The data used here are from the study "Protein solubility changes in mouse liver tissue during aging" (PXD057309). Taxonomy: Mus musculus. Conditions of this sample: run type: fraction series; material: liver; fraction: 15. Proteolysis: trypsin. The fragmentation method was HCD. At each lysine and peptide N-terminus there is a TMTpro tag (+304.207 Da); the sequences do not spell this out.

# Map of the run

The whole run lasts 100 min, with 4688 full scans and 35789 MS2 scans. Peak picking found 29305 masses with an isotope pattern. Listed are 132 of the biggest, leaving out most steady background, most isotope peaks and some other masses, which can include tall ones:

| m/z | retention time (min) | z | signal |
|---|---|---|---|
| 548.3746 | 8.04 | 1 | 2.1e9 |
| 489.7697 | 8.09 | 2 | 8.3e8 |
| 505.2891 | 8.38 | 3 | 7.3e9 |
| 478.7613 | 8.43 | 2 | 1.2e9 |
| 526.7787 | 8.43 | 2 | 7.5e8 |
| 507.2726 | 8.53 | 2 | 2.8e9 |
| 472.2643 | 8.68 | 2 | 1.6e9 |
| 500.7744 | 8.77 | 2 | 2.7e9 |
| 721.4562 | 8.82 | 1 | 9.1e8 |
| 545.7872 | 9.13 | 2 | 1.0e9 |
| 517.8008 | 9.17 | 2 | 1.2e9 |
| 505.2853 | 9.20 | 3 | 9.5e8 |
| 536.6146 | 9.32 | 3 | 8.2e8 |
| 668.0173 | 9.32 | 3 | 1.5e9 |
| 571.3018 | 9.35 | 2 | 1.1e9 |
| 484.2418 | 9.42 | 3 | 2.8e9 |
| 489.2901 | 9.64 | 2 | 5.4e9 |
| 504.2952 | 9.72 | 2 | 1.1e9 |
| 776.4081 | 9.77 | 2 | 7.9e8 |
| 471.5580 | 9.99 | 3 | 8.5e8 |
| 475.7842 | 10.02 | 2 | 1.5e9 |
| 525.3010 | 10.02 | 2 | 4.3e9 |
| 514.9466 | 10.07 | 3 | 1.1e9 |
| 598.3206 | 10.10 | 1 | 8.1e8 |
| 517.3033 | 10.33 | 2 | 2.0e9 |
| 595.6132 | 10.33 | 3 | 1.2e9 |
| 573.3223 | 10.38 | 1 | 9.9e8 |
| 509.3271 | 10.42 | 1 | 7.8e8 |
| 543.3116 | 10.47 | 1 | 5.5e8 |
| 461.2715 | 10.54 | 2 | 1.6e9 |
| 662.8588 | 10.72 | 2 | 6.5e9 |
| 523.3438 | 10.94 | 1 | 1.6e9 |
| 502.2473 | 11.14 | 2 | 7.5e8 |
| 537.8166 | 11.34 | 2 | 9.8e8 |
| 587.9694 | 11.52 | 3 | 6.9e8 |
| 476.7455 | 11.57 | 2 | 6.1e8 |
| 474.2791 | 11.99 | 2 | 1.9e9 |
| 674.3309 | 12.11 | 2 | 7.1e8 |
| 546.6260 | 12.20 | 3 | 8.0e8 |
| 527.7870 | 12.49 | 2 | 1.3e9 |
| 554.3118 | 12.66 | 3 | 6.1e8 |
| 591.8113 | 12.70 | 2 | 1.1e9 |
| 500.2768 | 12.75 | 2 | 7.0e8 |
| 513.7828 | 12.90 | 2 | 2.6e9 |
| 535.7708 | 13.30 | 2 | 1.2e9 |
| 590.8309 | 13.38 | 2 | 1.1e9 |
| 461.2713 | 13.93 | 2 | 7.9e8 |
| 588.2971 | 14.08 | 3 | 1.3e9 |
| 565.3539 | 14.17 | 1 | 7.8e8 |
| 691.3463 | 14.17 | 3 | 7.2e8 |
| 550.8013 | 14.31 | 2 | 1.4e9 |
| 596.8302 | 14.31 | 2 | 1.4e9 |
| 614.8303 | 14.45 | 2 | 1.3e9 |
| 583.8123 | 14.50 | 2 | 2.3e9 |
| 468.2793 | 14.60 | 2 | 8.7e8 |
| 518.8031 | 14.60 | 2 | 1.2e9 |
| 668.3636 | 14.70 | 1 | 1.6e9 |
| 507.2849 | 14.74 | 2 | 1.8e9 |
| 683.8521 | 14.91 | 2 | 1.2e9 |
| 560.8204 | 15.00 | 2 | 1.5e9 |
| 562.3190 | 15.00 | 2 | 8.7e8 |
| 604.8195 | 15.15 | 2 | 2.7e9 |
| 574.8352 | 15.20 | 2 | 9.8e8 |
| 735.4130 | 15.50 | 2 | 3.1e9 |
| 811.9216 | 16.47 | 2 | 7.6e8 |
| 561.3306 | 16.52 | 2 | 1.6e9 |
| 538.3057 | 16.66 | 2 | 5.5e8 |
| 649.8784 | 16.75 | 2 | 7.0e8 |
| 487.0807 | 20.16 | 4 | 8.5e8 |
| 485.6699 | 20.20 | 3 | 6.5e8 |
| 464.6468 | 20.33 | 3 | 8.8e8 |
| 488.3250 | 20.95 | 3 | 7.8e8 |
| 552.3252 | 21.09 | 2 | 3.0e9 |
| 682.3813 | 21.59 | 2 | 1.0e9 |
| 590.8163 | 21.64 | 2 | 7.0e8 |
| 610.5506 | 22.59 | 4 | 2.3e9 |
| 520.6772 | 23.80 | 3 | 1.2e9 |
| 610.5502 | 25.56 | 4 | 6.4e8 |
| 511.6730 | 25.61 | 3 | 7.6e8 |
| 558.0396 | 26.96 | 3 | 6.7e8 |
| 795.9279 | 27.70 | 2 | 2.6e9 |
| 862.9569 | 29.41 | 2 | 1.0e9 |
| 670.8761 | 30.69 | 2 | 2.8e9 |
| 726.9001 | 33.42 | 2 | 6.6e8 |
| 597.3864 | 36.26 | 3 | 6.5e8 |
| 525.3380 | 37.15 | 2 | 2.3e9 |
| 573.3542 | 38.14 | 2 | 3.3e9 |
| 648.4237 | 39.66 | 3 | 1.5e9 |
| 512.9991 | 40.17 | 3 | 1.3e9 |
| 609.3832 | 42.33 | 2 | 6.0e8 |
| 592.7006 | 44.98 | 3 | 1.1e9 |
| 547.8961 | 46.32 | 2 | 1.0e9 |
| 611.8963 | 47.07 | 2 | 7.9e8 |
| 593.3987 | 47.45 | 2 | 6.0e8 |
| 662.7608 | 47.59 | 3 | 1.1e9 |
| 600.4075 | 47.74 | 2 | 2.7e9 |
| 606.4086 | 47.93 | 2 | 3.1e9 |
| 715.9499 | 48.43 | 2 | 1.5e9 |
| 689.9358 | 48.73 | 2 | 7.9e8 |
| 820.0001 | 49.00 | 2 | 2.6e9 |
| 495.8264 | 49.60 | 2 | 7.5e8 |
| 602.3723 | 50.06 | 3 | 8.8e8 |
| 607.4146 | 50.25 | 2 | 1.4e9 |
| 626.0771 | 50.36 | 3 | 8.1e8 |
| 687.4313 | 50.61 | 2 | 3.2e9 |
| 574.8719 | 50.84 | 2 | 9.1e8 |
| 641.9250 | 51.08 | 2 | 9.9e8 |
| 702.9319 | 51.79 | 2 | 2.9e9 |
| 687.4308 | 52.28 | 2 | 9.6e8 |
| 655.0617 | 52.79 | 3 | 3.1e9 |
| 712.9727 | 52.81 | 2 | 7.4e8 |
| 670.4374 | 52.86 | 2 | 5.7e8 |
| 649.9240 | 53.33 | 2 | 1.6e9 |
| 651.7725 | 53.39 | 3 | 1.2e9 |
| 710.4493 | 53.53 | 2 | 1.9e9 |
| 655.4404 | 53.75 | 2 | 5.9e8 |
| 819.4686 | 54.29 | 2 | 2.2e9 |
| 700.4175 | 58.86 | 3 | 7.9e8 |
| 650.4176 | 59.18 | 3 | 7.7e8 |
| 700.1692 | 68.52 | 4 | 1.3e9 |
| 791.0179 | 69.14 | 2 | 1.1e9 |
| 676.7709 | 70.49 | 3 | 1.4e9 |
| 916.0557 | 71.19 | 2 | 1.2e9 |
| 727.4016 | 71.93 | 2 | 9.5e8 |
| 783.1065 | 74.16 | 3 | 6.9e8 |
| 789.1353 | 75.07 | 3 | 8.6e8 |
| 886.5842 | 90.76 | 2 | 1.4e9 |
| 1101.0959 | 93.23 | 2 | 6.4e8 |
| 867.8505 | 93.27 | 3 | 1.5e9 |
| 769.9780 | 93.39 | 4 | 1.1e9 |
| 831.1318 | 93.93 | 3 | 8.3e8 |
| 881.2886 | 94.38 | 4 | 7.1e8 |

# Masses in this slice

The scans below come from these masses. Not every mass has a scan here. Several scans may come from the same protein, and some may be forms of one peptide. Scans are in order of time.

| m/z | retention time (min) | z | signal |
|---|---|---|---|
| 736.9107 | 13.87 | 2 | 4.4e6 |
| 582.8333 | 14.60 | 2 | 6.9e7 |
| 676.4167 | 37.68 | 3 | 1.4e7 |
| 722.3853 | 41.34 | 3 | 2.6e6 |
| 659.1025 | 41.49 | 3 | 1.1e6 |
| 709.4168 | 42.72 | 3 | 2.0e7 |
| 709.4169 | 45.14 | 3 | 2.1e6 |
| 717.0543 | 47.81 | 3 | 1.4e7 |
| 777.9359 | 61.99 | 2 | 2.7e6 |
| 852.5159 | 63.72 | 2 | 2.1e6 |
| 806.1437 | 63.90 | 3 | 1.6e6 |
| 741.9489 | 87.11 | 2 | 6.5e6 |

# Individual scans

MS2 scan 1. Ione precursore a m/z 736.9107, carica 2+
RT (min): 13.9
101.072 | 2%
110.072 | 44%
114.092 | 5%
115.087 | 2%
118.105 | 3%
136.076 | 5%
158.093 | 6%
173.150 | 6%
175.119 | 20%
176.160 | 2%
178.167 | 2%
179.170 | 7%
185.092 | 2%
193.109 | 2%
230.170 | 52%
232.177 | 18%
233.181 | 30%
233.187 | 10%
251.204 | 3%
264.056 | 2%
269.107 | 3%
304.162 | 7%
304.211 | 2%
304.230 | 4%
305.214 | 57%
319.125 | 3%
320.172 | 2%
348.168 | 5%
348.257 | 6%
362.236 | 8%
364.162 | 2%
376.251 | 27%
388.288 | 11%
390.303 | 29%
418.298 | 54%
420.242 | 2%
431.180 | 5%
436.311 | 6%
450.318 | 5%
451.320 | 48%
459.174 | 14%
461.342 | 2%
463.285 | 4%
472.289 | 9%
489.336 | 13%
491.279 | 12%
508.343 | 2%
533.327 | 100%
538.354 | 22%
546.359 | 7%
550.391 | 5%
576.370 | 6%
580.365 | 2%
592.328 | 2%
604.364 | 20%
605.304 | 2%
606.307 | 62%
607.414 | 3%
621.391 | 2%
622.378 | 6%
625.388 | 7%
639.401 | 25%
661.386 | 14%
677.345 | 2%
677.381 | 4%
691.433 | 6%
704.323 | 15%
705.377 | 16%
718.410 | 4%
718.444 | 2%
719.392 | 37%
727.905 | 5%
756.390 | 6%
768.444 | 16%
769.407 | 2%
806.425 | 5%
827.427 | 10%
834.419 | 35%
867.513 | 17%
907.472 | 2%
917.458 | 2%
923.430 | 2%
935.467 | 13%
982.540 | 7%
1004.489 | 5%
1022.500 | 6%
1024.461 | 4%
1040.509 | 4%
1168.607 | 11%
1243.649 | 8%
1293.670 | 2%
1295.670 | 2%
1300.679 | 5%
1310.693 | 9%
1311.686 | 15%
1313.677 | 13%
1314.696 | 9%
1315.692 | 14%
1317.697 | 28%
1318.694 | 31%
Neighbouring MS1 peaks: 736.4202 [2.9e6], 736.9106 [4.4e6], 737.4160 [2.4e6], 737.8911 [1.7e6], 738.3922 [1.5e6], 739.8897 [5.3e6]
Possible peptides:
1) GEDVETSK [99%]
Protein: Endothelial differentiation-related factor 1 (Edf1, Q9JMG1)
Fragment ions:
305.21	intact tag
362.24	b1
451.32	y1
463.29	a2
491.28	b2
538.35	y2
606.31	b3
621.39	y3-H2O
622.38	y3-NH3
639.40	y3
677.38	a4
705.38	b4
727.91	prec-H2O 2+
768.44	y4
806.43	a5
834.42	b5
867.51	y5
907.47	a6
917.46	b6-H2O
935.47	b6
982.54	y6
1004.49	b7-H2O
1022.50	b7

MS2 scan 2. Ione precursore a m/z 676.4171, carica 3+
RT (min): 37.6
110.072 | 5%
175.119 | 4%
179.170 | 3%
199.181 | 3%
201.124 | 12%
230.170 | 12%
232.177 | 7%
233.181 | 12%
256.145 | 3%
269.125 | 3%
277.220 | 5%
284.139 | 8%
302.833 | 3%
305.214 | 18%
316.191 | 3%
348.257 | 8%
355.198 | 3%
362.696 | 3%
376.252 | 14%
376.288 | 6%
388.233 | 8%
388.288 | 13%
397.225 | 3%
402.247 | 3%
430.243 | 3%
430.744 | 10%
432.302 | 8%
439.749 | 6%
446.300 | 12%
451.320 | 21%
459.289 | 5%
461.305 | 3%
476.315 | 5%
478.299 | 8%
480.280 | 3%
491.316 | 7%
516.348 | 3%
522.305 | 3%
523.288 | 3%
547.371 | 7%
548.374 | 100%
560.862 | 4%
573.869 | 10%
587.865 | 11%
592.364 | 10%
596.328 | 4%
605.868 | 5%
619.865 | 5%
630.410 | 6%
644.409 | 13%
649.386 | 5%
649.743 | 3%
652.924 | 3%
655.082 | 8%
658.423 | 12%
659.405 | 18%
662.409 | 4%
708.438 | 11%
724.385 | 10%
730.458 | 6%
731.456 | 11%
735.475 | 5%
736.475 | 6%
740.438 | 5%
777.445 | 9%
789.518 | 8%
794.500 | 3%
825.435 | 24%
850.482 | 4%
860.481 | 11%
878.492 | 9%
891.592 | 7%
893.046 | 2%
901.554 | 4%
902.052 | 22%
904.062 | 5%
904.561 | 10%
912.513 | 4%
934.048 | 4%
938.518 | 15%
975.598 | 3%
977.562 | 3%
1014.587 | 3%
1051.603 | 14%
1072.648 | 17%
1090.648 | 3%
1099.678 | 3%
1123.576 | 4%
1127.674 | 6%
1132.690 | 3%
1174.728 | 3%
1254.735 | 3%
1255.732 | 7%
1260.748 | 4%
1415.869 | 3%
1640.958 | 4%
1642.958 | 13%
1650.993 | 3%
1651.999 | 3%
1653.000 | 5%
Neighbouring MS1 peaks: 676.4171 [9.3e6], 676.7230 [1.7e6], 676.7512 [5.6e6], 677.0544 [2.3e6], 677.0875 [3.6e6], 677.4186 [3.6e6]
Possible peptides:
1) AM[+15.9949]KPWIQPK [99%]
Protein: Alpha-S2-casein (CSN1S2, P02663, Bos taurus), a common contaminant
Fragment ions:
305.21	intact tag
348.26	a1
376.25	b1
397.23	internal-PWI
451.32	y1
459.29	b2-CH4SO
478.30	b3 2+
523.29	b2
548.37	y2
619.87	b5 2+
655.08	prec-CH4SO 3+
658.42	y3-H2O
659.41	y3-NH3
740.44	b7 2+
789.52	y4
891.59	b3-CH4SO
975.60	y5
1072.65	y6
1174.73	b5-CH4SO
1415.87	b7-CH4SO
1652.00	y8
1653.00	y8 isotope
Probable second peptide in the scan: SVTGQTVLITGAGHGIGR, charge 3, m/z 676.72; its peaks: y1 175.12, y4 402.25, b2 491.32, b3 592.36, y6 596.33, b4 649.39, y8 724.39, b5 777.45, y9 825.44, b6 878.49, y10 938.52, b7 977.56, y11 1051.60, b8 1090.65

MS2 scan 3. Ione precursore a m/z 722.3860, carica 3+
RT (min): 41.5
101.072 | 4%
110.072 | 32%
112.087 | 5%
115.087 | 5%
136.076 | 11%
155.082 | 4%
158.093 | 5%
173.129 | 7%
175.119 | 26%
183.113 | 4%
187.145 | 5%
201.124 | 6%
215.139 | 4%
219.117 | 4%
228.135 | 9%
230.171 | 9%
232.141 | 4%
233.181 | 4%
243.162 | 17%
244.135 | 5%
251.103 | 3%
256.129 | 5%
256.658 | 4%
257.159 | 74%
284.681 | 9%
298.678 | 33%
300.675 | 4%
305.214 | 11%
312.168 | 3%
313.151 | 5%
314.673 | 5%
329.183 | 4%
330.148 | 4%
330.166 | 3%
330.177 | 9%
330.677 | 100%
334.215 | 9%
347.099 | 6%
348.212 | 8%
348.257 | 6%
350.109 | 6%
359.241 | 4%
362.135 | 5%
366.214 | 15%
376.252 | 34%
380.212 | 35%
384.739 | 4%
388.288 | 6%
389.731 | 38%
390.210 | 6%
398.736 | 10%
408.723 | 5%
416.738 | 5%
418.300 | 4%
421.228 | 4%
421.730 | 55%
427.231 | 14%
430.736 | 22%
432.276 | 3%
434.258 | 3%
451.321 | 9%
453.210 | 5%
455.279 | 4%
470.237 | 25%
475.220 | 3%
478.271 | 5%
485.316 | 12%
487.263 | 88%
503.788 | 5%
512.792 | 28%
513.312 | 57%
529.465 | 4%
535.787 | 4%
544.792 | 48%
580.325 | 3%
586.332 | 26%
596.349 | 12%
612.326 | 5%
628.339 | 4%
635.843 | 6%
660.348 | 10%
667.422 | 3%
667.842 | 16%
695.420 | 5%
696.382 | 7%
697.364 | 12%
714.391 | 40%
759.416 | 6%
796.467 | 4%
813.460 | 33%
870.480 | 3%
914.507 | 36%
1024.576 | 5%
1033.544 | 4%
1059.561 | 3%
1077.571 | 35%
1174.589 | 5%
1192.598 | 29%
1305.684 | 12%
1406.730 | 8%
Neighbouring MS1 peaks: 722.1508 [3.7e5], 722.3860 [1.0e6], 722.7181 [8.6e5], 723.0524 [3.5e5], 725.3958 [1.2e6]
Possible peptides:
1) AHM[+15.9949]VTLDYTVQVPGTGR [99%]
Protein: Glycine N-methyltransferase (Gnmt, Q9QXF8)
Fragment ions:
101.07	Q immonium
110.07	H immonium
112.09	R-NH3 immonium
136.08	Y immonium
155.08	internal-PG
158.09	y1-NH3
173.13	internal-VT-CO
175.12	y1
183.11	internal-VT-H2O
187.15	internal-TL-CO
201.12	internal-VT
215.14	internal-TL
228.14	internal-VQ
232.14	y2
244.14	y5 2+
256.13	internal-PGT
257.16	b2 2+
305.21	intact tag
313.15	internal-PGTG
329.18	internal-TVQ
330.17	internal-TLD
330.68	b3 2+
348.26	a1
376.25	b1
380.21	b4 2+
390.21	y4
421.73	b5-H2O 2+
430.74	b5 2+
470.24	y5-NH3
478.27	b6-H2O 2+
485.32	a2
487.26	y5
513.31	b2
535.79	b7-H2O 2+
544.79	b7 2+
586.33	y6
596.35	b3-CH4SO
660.35	b3
667.84	b9-H2O 2+
695.42	b4-CH4SO
696.38	y7-H2O
697.36	y7-NH3
714.39	y7
759.42	b4
796.47	b5-CH4SO
813.46	y8
914.51	y9
1024.58	b7-CH4SO
1059.56	y10-H2O
1077.57	y10
1174.59	y11-H2O
1192.60	y11
1305.68	y12
1406.73	y13

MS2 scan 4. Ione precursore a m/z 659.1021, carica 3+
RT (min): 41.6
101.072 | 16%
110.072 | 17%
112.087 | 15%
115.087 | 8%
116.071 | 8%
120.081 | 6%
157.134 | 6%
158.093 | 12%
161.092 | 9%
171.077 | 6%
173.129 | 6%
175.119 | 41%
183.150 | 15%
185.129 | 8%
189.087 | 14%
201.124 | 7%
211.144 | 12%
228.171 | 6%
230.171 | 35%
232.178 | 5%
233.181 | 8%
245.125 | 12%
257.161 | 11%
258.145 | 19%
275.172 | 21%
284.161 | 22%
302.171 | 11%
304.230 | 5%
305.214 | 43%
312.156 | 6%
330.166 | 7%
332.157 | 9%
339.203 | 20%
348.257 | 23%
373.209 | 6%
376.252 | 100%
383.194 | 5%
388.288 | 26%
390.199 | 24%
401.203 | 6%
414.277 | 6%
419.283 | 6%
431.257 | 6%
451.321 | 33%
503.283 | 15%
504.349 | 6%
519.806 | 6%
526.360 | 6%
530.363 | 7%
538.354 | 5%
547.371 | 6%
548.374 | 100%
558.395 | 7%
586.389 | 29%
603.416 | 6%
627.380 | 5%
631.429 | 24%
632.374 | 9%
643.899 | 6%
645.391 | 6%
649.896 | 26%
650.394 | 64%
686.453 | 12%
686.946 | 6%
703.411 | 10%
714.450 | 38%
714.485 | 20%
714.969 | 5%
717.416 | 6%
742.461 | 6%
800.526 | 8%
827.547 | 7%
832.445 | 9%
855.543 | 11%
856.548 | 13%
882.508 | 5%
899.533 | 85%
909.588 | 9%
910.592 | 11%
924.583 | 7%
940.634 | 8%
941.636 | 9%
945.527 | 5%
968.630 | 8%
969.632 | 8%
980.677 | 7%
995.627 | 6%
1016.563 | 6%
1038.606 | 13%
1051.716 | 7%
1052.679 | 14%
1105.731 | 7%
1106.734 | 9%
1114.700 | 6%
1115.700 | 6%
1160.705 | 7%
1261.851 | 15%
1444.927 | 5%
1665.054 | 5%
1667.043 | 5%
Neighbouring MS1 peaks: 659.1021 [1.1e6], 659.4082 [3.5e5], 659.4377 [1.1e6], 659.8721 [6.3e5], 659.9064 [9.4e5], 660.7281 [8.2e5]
Possible peptides:
1) APLQPLAKPK [99%]
Protein: Tubby-related protein 4 (Tulp4, Q9JIL5)
Fragment ions:
101.07	Q immonium
305.21	intact tag
339.20	internal-PLQ
348.26	a1
376.25	b1
451.32	y1
526.36	y4 2+
530.36	y2-H2O
548.37	y2
558.40	a3
586.39	b3
631.43	y6 2+
686.45	a4
686.95	y7-NH3 2+
714.45	b4
714.49	internal-PLAK
800.53	y9 2+
924.58	b6
980.68	y3
995.63	b7
1051.72	y4
1261.85	y6

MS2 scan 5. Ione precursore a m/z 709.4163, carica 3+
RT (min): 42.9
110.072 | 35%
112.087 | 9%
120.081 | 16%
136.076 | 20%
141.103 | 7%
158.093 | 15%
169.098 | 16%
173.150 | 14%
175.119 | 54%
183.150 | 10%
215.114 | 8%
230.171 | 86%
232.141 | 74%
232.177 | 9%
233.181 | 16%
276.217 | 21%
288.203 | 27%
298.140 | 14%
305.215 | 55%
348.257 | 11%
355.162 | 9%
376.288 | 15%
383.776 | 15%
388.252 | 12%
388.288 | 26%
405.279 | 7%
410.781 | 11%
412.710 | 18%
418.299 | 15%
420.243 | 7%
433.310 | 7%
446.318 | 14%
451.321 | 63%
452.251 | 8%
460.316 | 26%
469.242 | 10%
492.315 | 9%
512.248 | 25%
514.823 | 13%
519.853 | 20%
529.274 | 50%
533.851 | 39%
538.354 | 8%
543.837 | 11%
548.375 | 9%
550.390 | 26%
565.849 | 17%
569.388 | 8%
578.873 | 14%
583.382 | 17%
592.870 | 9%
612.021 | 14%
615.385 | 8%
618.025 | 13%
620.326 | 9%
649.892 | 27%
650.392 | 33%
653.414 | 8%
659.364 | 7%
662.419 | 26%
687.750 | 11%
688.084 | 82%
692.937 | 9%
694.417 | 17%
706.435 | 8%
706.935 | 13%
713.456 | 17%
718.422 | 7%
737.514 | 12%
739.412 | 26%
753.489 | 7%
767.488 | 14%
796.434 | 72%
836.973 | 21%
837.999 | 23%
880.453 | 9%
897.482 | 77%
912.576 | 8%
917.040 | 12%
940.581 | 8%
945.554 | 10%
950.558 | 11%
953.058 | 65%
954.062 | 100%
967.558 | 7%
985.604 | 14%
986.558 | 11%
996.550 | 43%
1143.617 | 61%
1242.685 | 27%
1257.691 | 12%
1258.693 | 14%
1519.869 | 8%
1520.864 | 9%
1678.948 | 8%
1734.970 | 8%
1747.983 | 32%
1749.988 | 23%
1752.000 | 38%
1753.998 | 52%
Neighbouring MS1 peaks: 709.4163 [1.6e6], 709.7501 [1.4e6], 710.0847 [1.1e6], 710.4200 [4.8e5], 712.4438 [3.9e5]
Possible peptides:
1) M[+15.9949]KVFVTGPLPAEGR [99%]
Protein: Glyoxylate reductase/hydroxypyruvate reductase (Grhpr, Q91Z53)
Fragment ions:
112.09	R-NH3 immonium
120.08	F immonium
158.09	y1-NH3
175.12	y1
215.11	y2-NH3
232.14	y2
298.14	internal-PAE
305.22	intact tag
355.16	internal-PAEG
452.25	b1
492.32	b3 2+
512.25	y5-NH3
529.27	y5
565.85	b4 2+
615.39	b5 2+
688.08	prec-CH4SO 3+
694.42	b7 2+
739.41	y7
796.43	y8
838.00	y13 2+
880.45	y9-NH3
897.48	y9
967.56	b13-H2O 2+
996.55	y10
1143.62	y11
1242.69	y12

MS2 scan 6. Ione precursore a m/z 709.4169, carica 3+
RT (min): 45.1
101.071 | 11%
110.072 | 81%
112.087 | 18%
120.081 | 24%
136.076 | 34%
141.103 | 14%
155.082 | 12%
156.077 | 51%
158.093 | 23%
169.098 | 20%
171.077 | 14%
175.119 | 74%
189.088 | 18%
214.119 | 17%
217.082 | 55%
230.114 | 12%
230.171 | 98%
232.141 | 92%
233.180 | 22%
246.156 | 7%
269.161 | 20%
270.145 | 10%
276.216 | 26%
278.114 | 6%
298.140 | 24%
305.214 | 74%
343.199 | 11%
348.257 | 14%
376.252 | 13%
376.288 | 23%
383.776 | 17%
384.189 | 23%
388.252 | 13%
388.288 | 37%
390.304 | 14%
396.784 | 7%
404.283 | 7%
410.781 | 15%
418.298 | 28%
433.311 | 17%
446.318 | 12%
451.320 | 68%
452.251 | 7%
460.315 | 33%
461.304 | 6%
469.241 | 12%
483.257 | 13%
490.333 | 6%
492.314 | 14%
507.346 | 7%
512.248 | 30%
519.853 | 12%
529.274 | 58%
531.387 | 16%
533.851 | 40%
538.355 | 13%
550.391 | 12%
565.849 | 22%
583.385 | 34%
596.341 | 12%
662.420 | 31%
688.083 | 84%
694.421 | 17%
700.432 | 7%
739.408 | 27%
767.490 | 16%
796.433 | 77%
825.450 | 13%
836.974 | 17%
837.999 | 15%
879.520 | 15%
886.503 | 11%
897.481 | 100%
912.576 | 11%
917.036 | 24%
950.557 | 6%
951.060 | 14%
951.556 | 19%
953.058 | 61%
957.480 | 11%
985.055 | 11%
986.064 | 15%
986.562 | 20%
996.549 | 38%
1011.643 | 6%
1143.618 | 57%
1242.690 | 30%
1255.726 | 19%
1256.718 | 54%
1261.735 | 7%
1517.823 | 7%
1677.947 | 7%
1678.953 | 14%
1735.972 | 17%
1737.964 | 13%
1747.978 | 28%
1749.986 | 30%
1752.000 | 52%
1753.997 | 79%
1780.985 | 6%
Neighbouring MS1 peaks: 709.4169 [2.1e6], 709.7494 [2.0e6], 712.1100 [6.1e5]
The same precursor as scan 5, but 2 min later. Recurring here: scan 5's y5, y7, y8, y9, y10, y11, y12 and y13 2+.
Possible peptides:
1) M[+15.9949]KVFVTGPLPAEGR [99%]
Protein: Glyoxylate reductase/hydroxypyruvate reductase (Grhpr, Q91Z53)
Fragment ions:
112.09	R-NH3 immonium
120.08	F immonium
158.09	y1-NH3
175.12	y1
232.14	y2
298.14	internal-PAE
305.21	intact tag
452.25	b1
492.31	b3 2+
512.25	y5-NH3
529.27	y5
565.85	b4 2+
688.08	prec-CH4SO 3+
694.42	b7 2+
739.41	y7
796.43	y8
838.00	y13 2+
897.48	y9
996.55	y10
1143.62	y11
1242.69	y12

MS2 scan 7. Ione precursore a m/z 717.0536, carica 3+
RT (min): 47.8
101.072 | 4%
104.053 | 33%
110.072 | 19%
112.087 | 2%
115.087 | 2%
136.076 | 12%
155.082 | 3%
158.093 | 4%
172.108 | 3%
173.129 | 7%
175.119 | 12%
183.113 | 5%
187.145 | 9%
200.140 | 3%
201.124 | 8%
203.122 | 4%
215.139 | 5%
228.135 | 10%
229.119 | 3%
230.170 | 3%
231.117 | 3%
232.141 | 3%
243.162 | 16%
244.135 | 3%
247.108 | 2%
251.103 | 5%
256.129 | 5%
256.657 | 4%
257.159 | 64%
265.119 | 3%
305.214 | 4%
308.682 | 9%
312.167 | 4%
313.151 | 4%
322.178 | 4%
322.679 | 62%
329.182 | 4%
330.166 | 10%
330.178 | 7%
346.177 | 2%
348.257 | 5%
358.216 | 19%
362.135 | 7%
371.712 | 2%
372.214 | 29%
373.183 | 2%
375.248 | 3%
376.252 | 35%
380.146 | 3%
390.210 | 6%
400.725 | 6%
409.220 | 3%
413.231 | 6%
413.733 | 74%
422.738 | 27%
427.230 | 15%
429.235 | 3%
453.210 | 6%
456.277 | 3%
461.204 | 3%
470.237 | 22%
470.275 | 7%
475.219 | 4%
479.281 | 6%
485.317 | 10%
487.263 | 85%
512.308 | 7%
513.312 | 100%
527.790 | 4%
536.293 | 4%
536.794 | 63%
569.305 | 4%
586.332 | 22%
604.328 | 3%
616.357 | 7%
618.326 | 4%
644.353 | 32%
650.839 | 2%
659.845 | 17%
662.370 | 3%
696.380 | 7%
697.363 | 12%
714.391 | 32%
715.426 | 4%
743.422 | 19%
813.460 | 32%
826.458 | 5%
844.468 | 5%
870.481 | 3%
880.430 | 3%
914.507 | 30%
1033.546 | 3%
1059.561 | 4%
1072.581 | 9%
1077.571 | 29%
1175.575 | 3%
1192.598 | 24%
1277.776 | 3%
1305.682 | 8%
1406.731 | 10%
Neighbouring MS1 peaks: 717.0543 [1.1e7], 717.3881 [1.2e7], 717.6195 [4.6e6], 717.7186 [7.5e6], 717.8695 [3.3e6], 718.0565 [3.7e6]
Compared with scan 3, this peptide measures about 16.00 Da lighter. Recurring here: that scan's y6, y7, y8, y9, y10, y11, y12 and y13. Shifted by that mass, divided by the ion's charge: scan 3's b3 to 644.35, b3 2+ to 322.68, b4 to 743.42, b4 2+ to 372.21, b5 2+ to 422.74.
Possible peptides:
1) AHMVTLDYTVQVPGTGR [99%]
Protein: Glycine N-methyltransferase (Gnmt, Q9QXF8)
Fragment ions:
101.07	Q immonium
104.05	M immonium
110.07	H immonium
112.09	R-NH3 immonium
136.08	Y immonium
155.08	internal-PG
158.09	y1-NH3
173.13	internal-VT-CO
175.12	y1
183.11	internal-VT-H2O
187.15	internal-TL-CO
200.14	internal-VQ-CO
201.12	internal-VT
203.12	internal-MV-CO
215.14	internal-TL
228.14	internal-VQ
229.12	internal-LD
231.12	internal-MV
232.14	y2
244.14	y5 2+
247.11	internal-YT-H2O
256.13	internal-PGT
257.16	b2 2+
265.12	internal-YT
305.21	intact tag
313.15	internal-PGTG
322.68	b3 2+
329.18	internal-TVQ
330.17	internal-TLD
348.26	a1
362.14	internal-DYT-H2O
372.21	b4 2+
373.18	y4-NH3
376.25	b1
380.15	internal-DYT
390.21	y4
413.73	b5-H2O 2+
422.74	b5 2+
429.24	internal-VTLD
470.24	y5-NH3
470.28	b6-H2O 2+
479.28	b6 2+
485.32	a2
487.26	y5
513.31	b2
527.79	b7-H2O 2+
536.79	b7 2+
569.31	y6-NH3
586.33	y6
616.36	a3
618.33	b8 2+
644.35	b3
659.85	b9-H2O 2+
696.38	y7-H2O
697.36	y7-NH3
714.39	y7
715.43	a4
743.42	b4
813.46	y8
826.46	b5-H2O
844.47	b5
914.51	y9
1059.56	y10-H2O
1072.58	b7
1077.57	y10
1175.58	y11-NH3
1192.60	y11
1305.68	y12
1406.73	y13

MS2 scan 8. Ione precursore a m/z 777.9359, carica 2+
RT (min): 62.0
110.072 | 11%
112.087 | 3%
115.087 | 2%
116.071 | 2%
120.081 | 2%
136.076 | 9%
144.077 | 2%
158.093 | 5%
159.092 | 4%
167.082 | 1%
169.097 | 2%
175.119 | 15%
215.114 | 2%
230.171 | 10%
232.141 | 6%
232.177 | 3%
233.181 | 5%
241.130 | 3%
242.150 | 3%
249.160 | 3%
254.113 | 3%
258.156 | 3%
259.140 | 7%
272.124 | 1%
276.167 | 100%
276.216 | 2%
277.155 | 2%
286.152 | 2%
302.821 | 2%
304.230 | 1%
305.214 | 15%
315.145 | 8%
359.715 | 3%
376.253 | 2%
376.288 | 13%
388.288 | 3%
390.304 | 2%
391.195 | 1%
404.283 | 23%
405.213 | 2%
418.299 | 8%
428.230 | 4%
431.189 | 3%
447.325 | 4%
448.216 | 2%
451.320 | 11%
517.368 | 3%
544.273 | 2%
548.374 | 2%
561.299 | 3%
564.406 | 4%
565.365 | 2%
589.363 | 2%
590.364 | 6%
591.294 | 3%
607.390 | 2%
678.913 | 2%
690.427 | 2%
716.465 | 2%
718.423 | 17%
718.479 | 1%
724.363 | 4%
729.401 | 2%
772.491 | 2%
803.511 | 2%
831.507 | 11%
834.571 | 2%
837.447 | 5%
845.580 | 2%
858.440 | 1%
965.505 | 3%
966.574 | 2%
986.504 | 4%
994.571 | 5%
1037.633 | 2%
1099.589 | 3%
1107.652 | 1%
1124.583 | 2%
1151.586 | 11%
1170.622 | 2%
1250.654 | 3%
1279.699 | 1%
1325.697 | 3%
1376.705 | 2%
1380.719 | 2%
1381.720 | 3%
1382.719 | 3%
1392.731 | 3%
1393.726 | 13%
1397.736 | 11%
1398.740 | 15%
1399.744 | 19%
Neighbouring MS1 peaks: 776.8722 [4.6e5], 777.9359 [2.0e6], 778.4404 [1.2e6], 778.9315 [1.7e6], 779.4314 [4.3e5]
Possible peptides:
1) VWQLYIGDTR [99%]
Protein: Glycine N-methyltransferase (Gnmt, Q9QXF8)
Fragment ions:
112.09	R-NH3 immonium
136.08	Y immonium
158.09	y1-NH3
159.09	W immonium
175.12	y1
242.15	internal-QL
249.16	internal-LY-CO
258.16	y2-H2O
259.14	y2-NH3
276.17	y2
277.16	internal-LY
305.21	intact tag
315.15	internal-WQ
376.29	a1
391.20	y3
404.28	b1
405.21	internal-QLY
428.23	internal-WQL
431.19	y4-NH3
448.22	y4
544.27	y5-NH3
561.30	y5
590.36	b2
591.29	internal-WQLY
690.43	a3
718.42	b3
724.36	y6
803.51	a4
831.51	b4
837.45	y7
965.51	y8
966.57	a5
994.57	b5
1107.65	b6
1151.59	y9
1279.70	b8

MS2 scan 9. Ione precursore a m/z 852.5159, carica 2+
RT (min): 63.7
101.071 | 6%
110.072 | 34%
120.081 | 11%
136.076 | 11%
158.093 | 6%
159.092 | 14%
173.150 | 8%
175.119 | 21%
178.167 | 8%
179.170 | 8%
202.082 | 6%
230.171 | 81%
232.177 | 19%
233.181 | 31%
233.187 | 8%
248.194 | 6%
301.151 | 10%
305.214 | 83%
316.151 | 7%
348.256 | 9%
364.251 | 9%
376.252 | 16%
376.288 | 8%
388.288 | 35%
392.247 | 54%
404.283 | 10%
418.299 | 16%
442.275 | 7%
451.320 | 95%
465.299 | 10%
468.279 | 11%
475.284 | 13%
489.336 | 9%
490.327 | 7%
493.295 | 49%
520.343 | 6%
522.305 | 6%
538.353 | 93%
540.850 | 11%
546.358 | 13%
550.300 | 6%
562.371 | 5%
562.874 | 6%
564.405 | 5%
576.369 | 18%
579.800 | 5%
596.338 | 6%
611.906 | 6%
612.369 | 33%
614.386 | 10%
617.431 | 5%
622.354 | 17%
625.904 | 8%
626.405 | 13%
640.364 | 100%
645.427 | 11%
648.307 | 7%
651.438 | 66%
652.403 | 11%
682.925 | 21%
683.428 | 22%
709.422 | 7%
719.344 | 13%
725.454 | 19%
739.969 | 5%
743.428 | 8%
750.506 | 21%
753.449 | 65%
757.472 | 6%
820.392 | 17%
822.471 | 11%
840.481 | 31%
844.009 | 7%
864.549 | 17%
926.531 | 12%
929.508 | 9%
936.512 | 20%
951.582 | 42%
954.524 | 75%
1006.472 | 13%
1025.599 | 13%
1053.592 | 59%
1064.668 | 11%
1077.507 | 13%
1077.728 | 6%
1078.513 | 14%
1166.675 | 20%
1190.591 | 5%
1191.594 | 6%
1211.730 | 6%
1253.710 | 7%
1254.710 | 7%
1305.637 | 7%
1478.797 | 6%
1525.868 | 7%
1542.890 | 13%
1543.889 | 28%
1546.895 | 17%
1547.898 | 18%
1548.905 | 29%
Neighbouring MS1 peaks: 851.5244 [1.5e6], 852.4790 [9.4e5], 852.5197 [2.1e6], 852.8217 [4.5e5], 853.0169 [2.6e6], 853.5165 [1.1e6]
Possible peptides:
1) STFISNVLSK [99%]
Protein: Protein ELYS (Ahctf1, Q8CJF7)
Fragment ions:
120.08	F immonium
202.08	internal-SN
301.15	internal-SNV
305.21	intact tag
364.25	a1
392.25	b1
451.32	y1
465.30	a2
475.28	b2-H2O
493.30	b2
520.34	y2-H2O
538.35	y2
612.37	a3
622.35	b3-H2O
640.36	b3
651.44	y3
725.45	a4
750.51	y4
753.45	b4
822.47	b5-H2O
840.48	b5
844.01	prec-NH3 2+
864.55	y5
926.53	a6
936.51	b6-H2O
951.58	y6
954.52	b6
1025.60	a7
1053.59	b7
1064.67	y7
1166.68	b8
1211.73	y8
1253.71	b9
1254.71	b9 isotope
Probable second peptide in the scan: ALGVKPPQNLWEYK, charge 3, m/z 852.51; its peaks: b2 489.34, b3 546.36, y2 614.39, b4 645.43, y3 743.43, y4 929.51, b5 1077.73, y9 1478.80

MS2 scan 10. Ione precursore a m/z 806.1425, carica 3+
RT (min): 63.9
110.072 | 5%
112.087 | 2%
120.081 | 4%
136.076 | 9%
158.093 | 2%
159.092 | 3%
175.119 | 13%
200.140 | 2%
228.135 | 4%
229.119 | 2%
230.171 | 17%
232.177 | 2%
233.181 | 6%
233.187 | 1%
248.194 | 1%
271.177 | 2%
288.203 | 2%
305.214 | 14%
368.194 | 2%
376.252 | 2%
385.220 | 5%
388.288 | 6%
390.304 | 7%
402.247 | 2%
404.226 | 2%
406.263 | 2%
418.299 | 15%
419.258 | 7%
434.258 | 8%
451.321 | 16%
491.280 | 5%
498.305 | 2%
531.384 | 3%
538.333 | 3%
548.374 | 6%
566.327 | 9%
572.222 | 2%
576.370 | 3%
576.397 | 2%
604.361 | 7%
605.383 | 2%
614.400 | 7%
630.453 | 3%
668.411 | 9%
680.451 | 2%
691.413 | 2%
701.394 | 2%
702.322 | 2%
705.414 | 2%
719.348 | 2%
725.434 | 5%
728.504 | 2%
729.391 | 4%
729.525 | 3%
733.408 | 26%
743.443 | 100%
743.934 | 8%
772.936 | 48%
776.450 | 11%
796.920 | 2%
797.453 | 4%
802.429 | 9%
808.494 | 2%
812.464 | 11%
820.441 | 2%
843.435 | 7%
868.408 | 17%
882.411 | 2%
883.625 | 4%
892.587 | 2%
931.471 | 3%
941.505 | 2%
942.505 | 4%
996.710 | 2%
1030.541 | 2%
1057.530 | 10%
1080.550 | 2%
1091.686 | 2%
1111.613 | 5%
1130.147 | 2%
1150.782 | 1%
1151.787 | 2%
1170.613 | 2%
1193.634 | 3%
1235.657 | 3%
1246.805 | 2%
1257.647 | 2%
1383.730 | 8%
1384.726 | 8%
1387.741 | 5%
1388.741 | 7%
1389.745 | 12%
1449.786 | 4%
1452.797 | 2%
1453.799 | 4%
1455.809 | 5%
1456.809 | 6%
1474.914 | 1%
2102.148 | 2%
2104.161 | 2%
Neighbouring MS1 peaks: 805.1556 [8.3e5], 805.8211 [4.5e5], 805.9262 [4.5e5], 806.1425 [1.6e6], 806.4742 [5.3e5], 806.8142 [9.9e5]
Possible peptides:
1) NFYNVDISYLKK [90%]
Protein: Cathepsin B (Ctsb, P10605)
Fragment ions:
120.08	F immonium
136.08	Y immonium
305.21	intact tag
419.26	b1
451.32	y1
538.33	a2
566.33	b2
680.45	y6 2+
701.39	a3
729.39	b3
843.44	b4
883.63	y2
942.51	b5
996.71	y3
1057.53	b6
1170.61	b7
1246.81	y5
1257.65	b8
1474.91	y7

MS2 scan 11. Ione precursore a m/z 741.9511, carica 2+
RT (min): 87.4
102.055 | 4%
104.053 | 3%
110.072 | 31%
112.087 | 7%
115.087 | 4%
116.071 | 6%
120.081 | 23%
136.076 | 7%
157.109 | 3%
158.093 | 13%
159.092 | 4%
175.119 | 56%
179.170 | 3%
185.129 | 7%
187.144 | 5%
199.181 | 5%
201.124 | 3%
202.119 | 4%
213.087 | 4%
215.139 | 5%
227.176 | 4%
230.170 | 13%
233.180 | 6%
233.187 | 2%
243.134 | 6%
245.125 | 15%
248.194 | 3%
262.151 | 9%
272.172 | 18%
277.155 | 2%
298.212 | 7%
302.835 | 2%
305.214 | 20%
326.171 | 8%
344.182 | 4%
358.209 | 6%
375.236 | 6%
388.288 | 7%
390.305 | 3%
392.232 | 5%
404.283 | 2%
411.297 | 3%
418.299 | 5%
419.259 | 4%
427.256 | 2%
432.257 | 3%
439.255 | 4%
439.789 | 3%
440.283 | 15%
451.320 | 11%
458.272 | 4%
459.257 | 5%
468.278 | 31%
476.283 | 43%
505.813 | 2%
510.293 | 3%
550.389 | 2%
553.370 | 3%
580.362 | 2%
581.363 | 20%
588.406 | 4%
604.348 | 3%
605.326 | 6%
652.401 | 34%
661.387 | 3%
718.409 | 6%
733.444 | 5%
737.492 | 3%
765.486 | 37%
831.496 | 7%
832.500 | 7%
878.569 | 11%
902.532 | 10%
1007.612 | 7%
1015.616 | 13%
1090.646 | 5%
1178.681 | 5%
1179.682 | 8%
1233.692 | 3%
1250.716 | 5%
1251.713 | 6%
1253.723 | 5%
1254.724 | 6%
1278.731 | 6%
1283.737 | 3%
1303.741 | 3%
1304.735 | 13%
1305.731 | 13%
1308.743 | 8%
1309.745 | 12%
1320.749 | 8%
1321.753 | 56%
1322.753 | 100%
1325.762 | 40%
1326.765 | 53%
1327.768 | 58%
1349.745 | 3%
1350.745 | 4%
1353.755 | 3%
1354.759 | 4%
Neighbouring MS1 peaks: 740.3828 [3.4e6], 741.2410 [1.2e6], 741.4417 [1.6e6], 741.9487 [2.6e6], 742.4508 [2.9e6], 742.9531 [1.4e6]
Possible peptides:
1) YLALLETLSR [99%]
Protein: Solute carrier family 12 member 9 (Slc12a9, Q99MR3)
Fragment ions:
102.06	E immonium
112.09	R-NH3 immonium
136.08	Y immonium
157.11	y1-H2O
158.09	y1-NH3
175.12	y1
245.13	y2-NH3
262.15	y2
298.21	internal-LAL
305.21	intact tag
326.17	internal-LET-H2O
344.18	internal-LET
358.21	y3-NH3
375.24	y3
411.30	internal-LALL
427.26	internal-ALLE
440.28	a1
458.27	y4-H2O
459.26	y4-NH3
468.28	b1
476.28	y4
553.37	a2
581.36	b2
605.33	y5
652.40	b3
718.41	y6
737.49	a4
765.49	b4
831.50	y7
832.50	y7 isotope
878.57	b5
902.53	y8
1007.61	b6
1015.62	y9
1090.65	b7-H2O

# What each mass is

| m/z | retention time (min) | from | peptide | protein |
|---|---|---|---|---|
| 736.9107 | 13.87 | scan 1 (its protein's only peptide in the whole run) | GEDVETSK | Edf1 (rests on one peptide) |
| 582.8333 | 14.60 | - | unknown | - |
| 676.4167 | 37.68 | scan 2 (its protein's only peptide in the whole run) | AM[+15.9949]KPWIQPK | CSN1S2 of Bos taurus, a contaminant (rests on one peptide) |
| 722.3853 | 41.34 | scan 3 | AHM[+15.9949]VTLDYTVQVPGTGR | Gnmt |
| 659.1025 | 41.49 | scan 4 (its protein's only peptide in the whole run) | APLQPLAKPK | Tulp4 (rests on one peptide) |
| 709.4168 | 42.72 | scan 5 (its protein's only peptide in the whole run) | M[+15.9949]KVFVTGPLPAEGR | Grhpr (rests on one peptide) |
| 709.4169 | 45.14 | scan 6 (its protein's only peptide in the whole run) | M[+15.9949]KVFVTGPLPAEGR | Grhpr (rests on one peptide) |
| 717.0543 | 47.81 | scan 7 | AHMVTLDYTVQVPGTGR | Gnmt |
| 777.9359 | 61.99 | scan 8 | VWQLYIGDTR | Gnmt |
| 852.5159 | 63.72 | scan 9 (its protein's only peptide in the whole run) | STFISNVLSK | Ahctf1 (rests on one peptide) |
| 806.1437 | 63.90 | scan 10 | NFYNVDISYLKK | Ctsb |
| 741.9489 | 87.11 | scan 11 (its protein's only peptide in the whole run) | YLALLETLSR | Slc12a9 (rests on one peptide) |

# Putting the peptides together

- Scans 3, 7 and 8: 2 peptides of Glycine N-methyltransferase (Gnmt, Q9QXF8). These scans cover residues 30-39 and 214-230 of its 293 residues.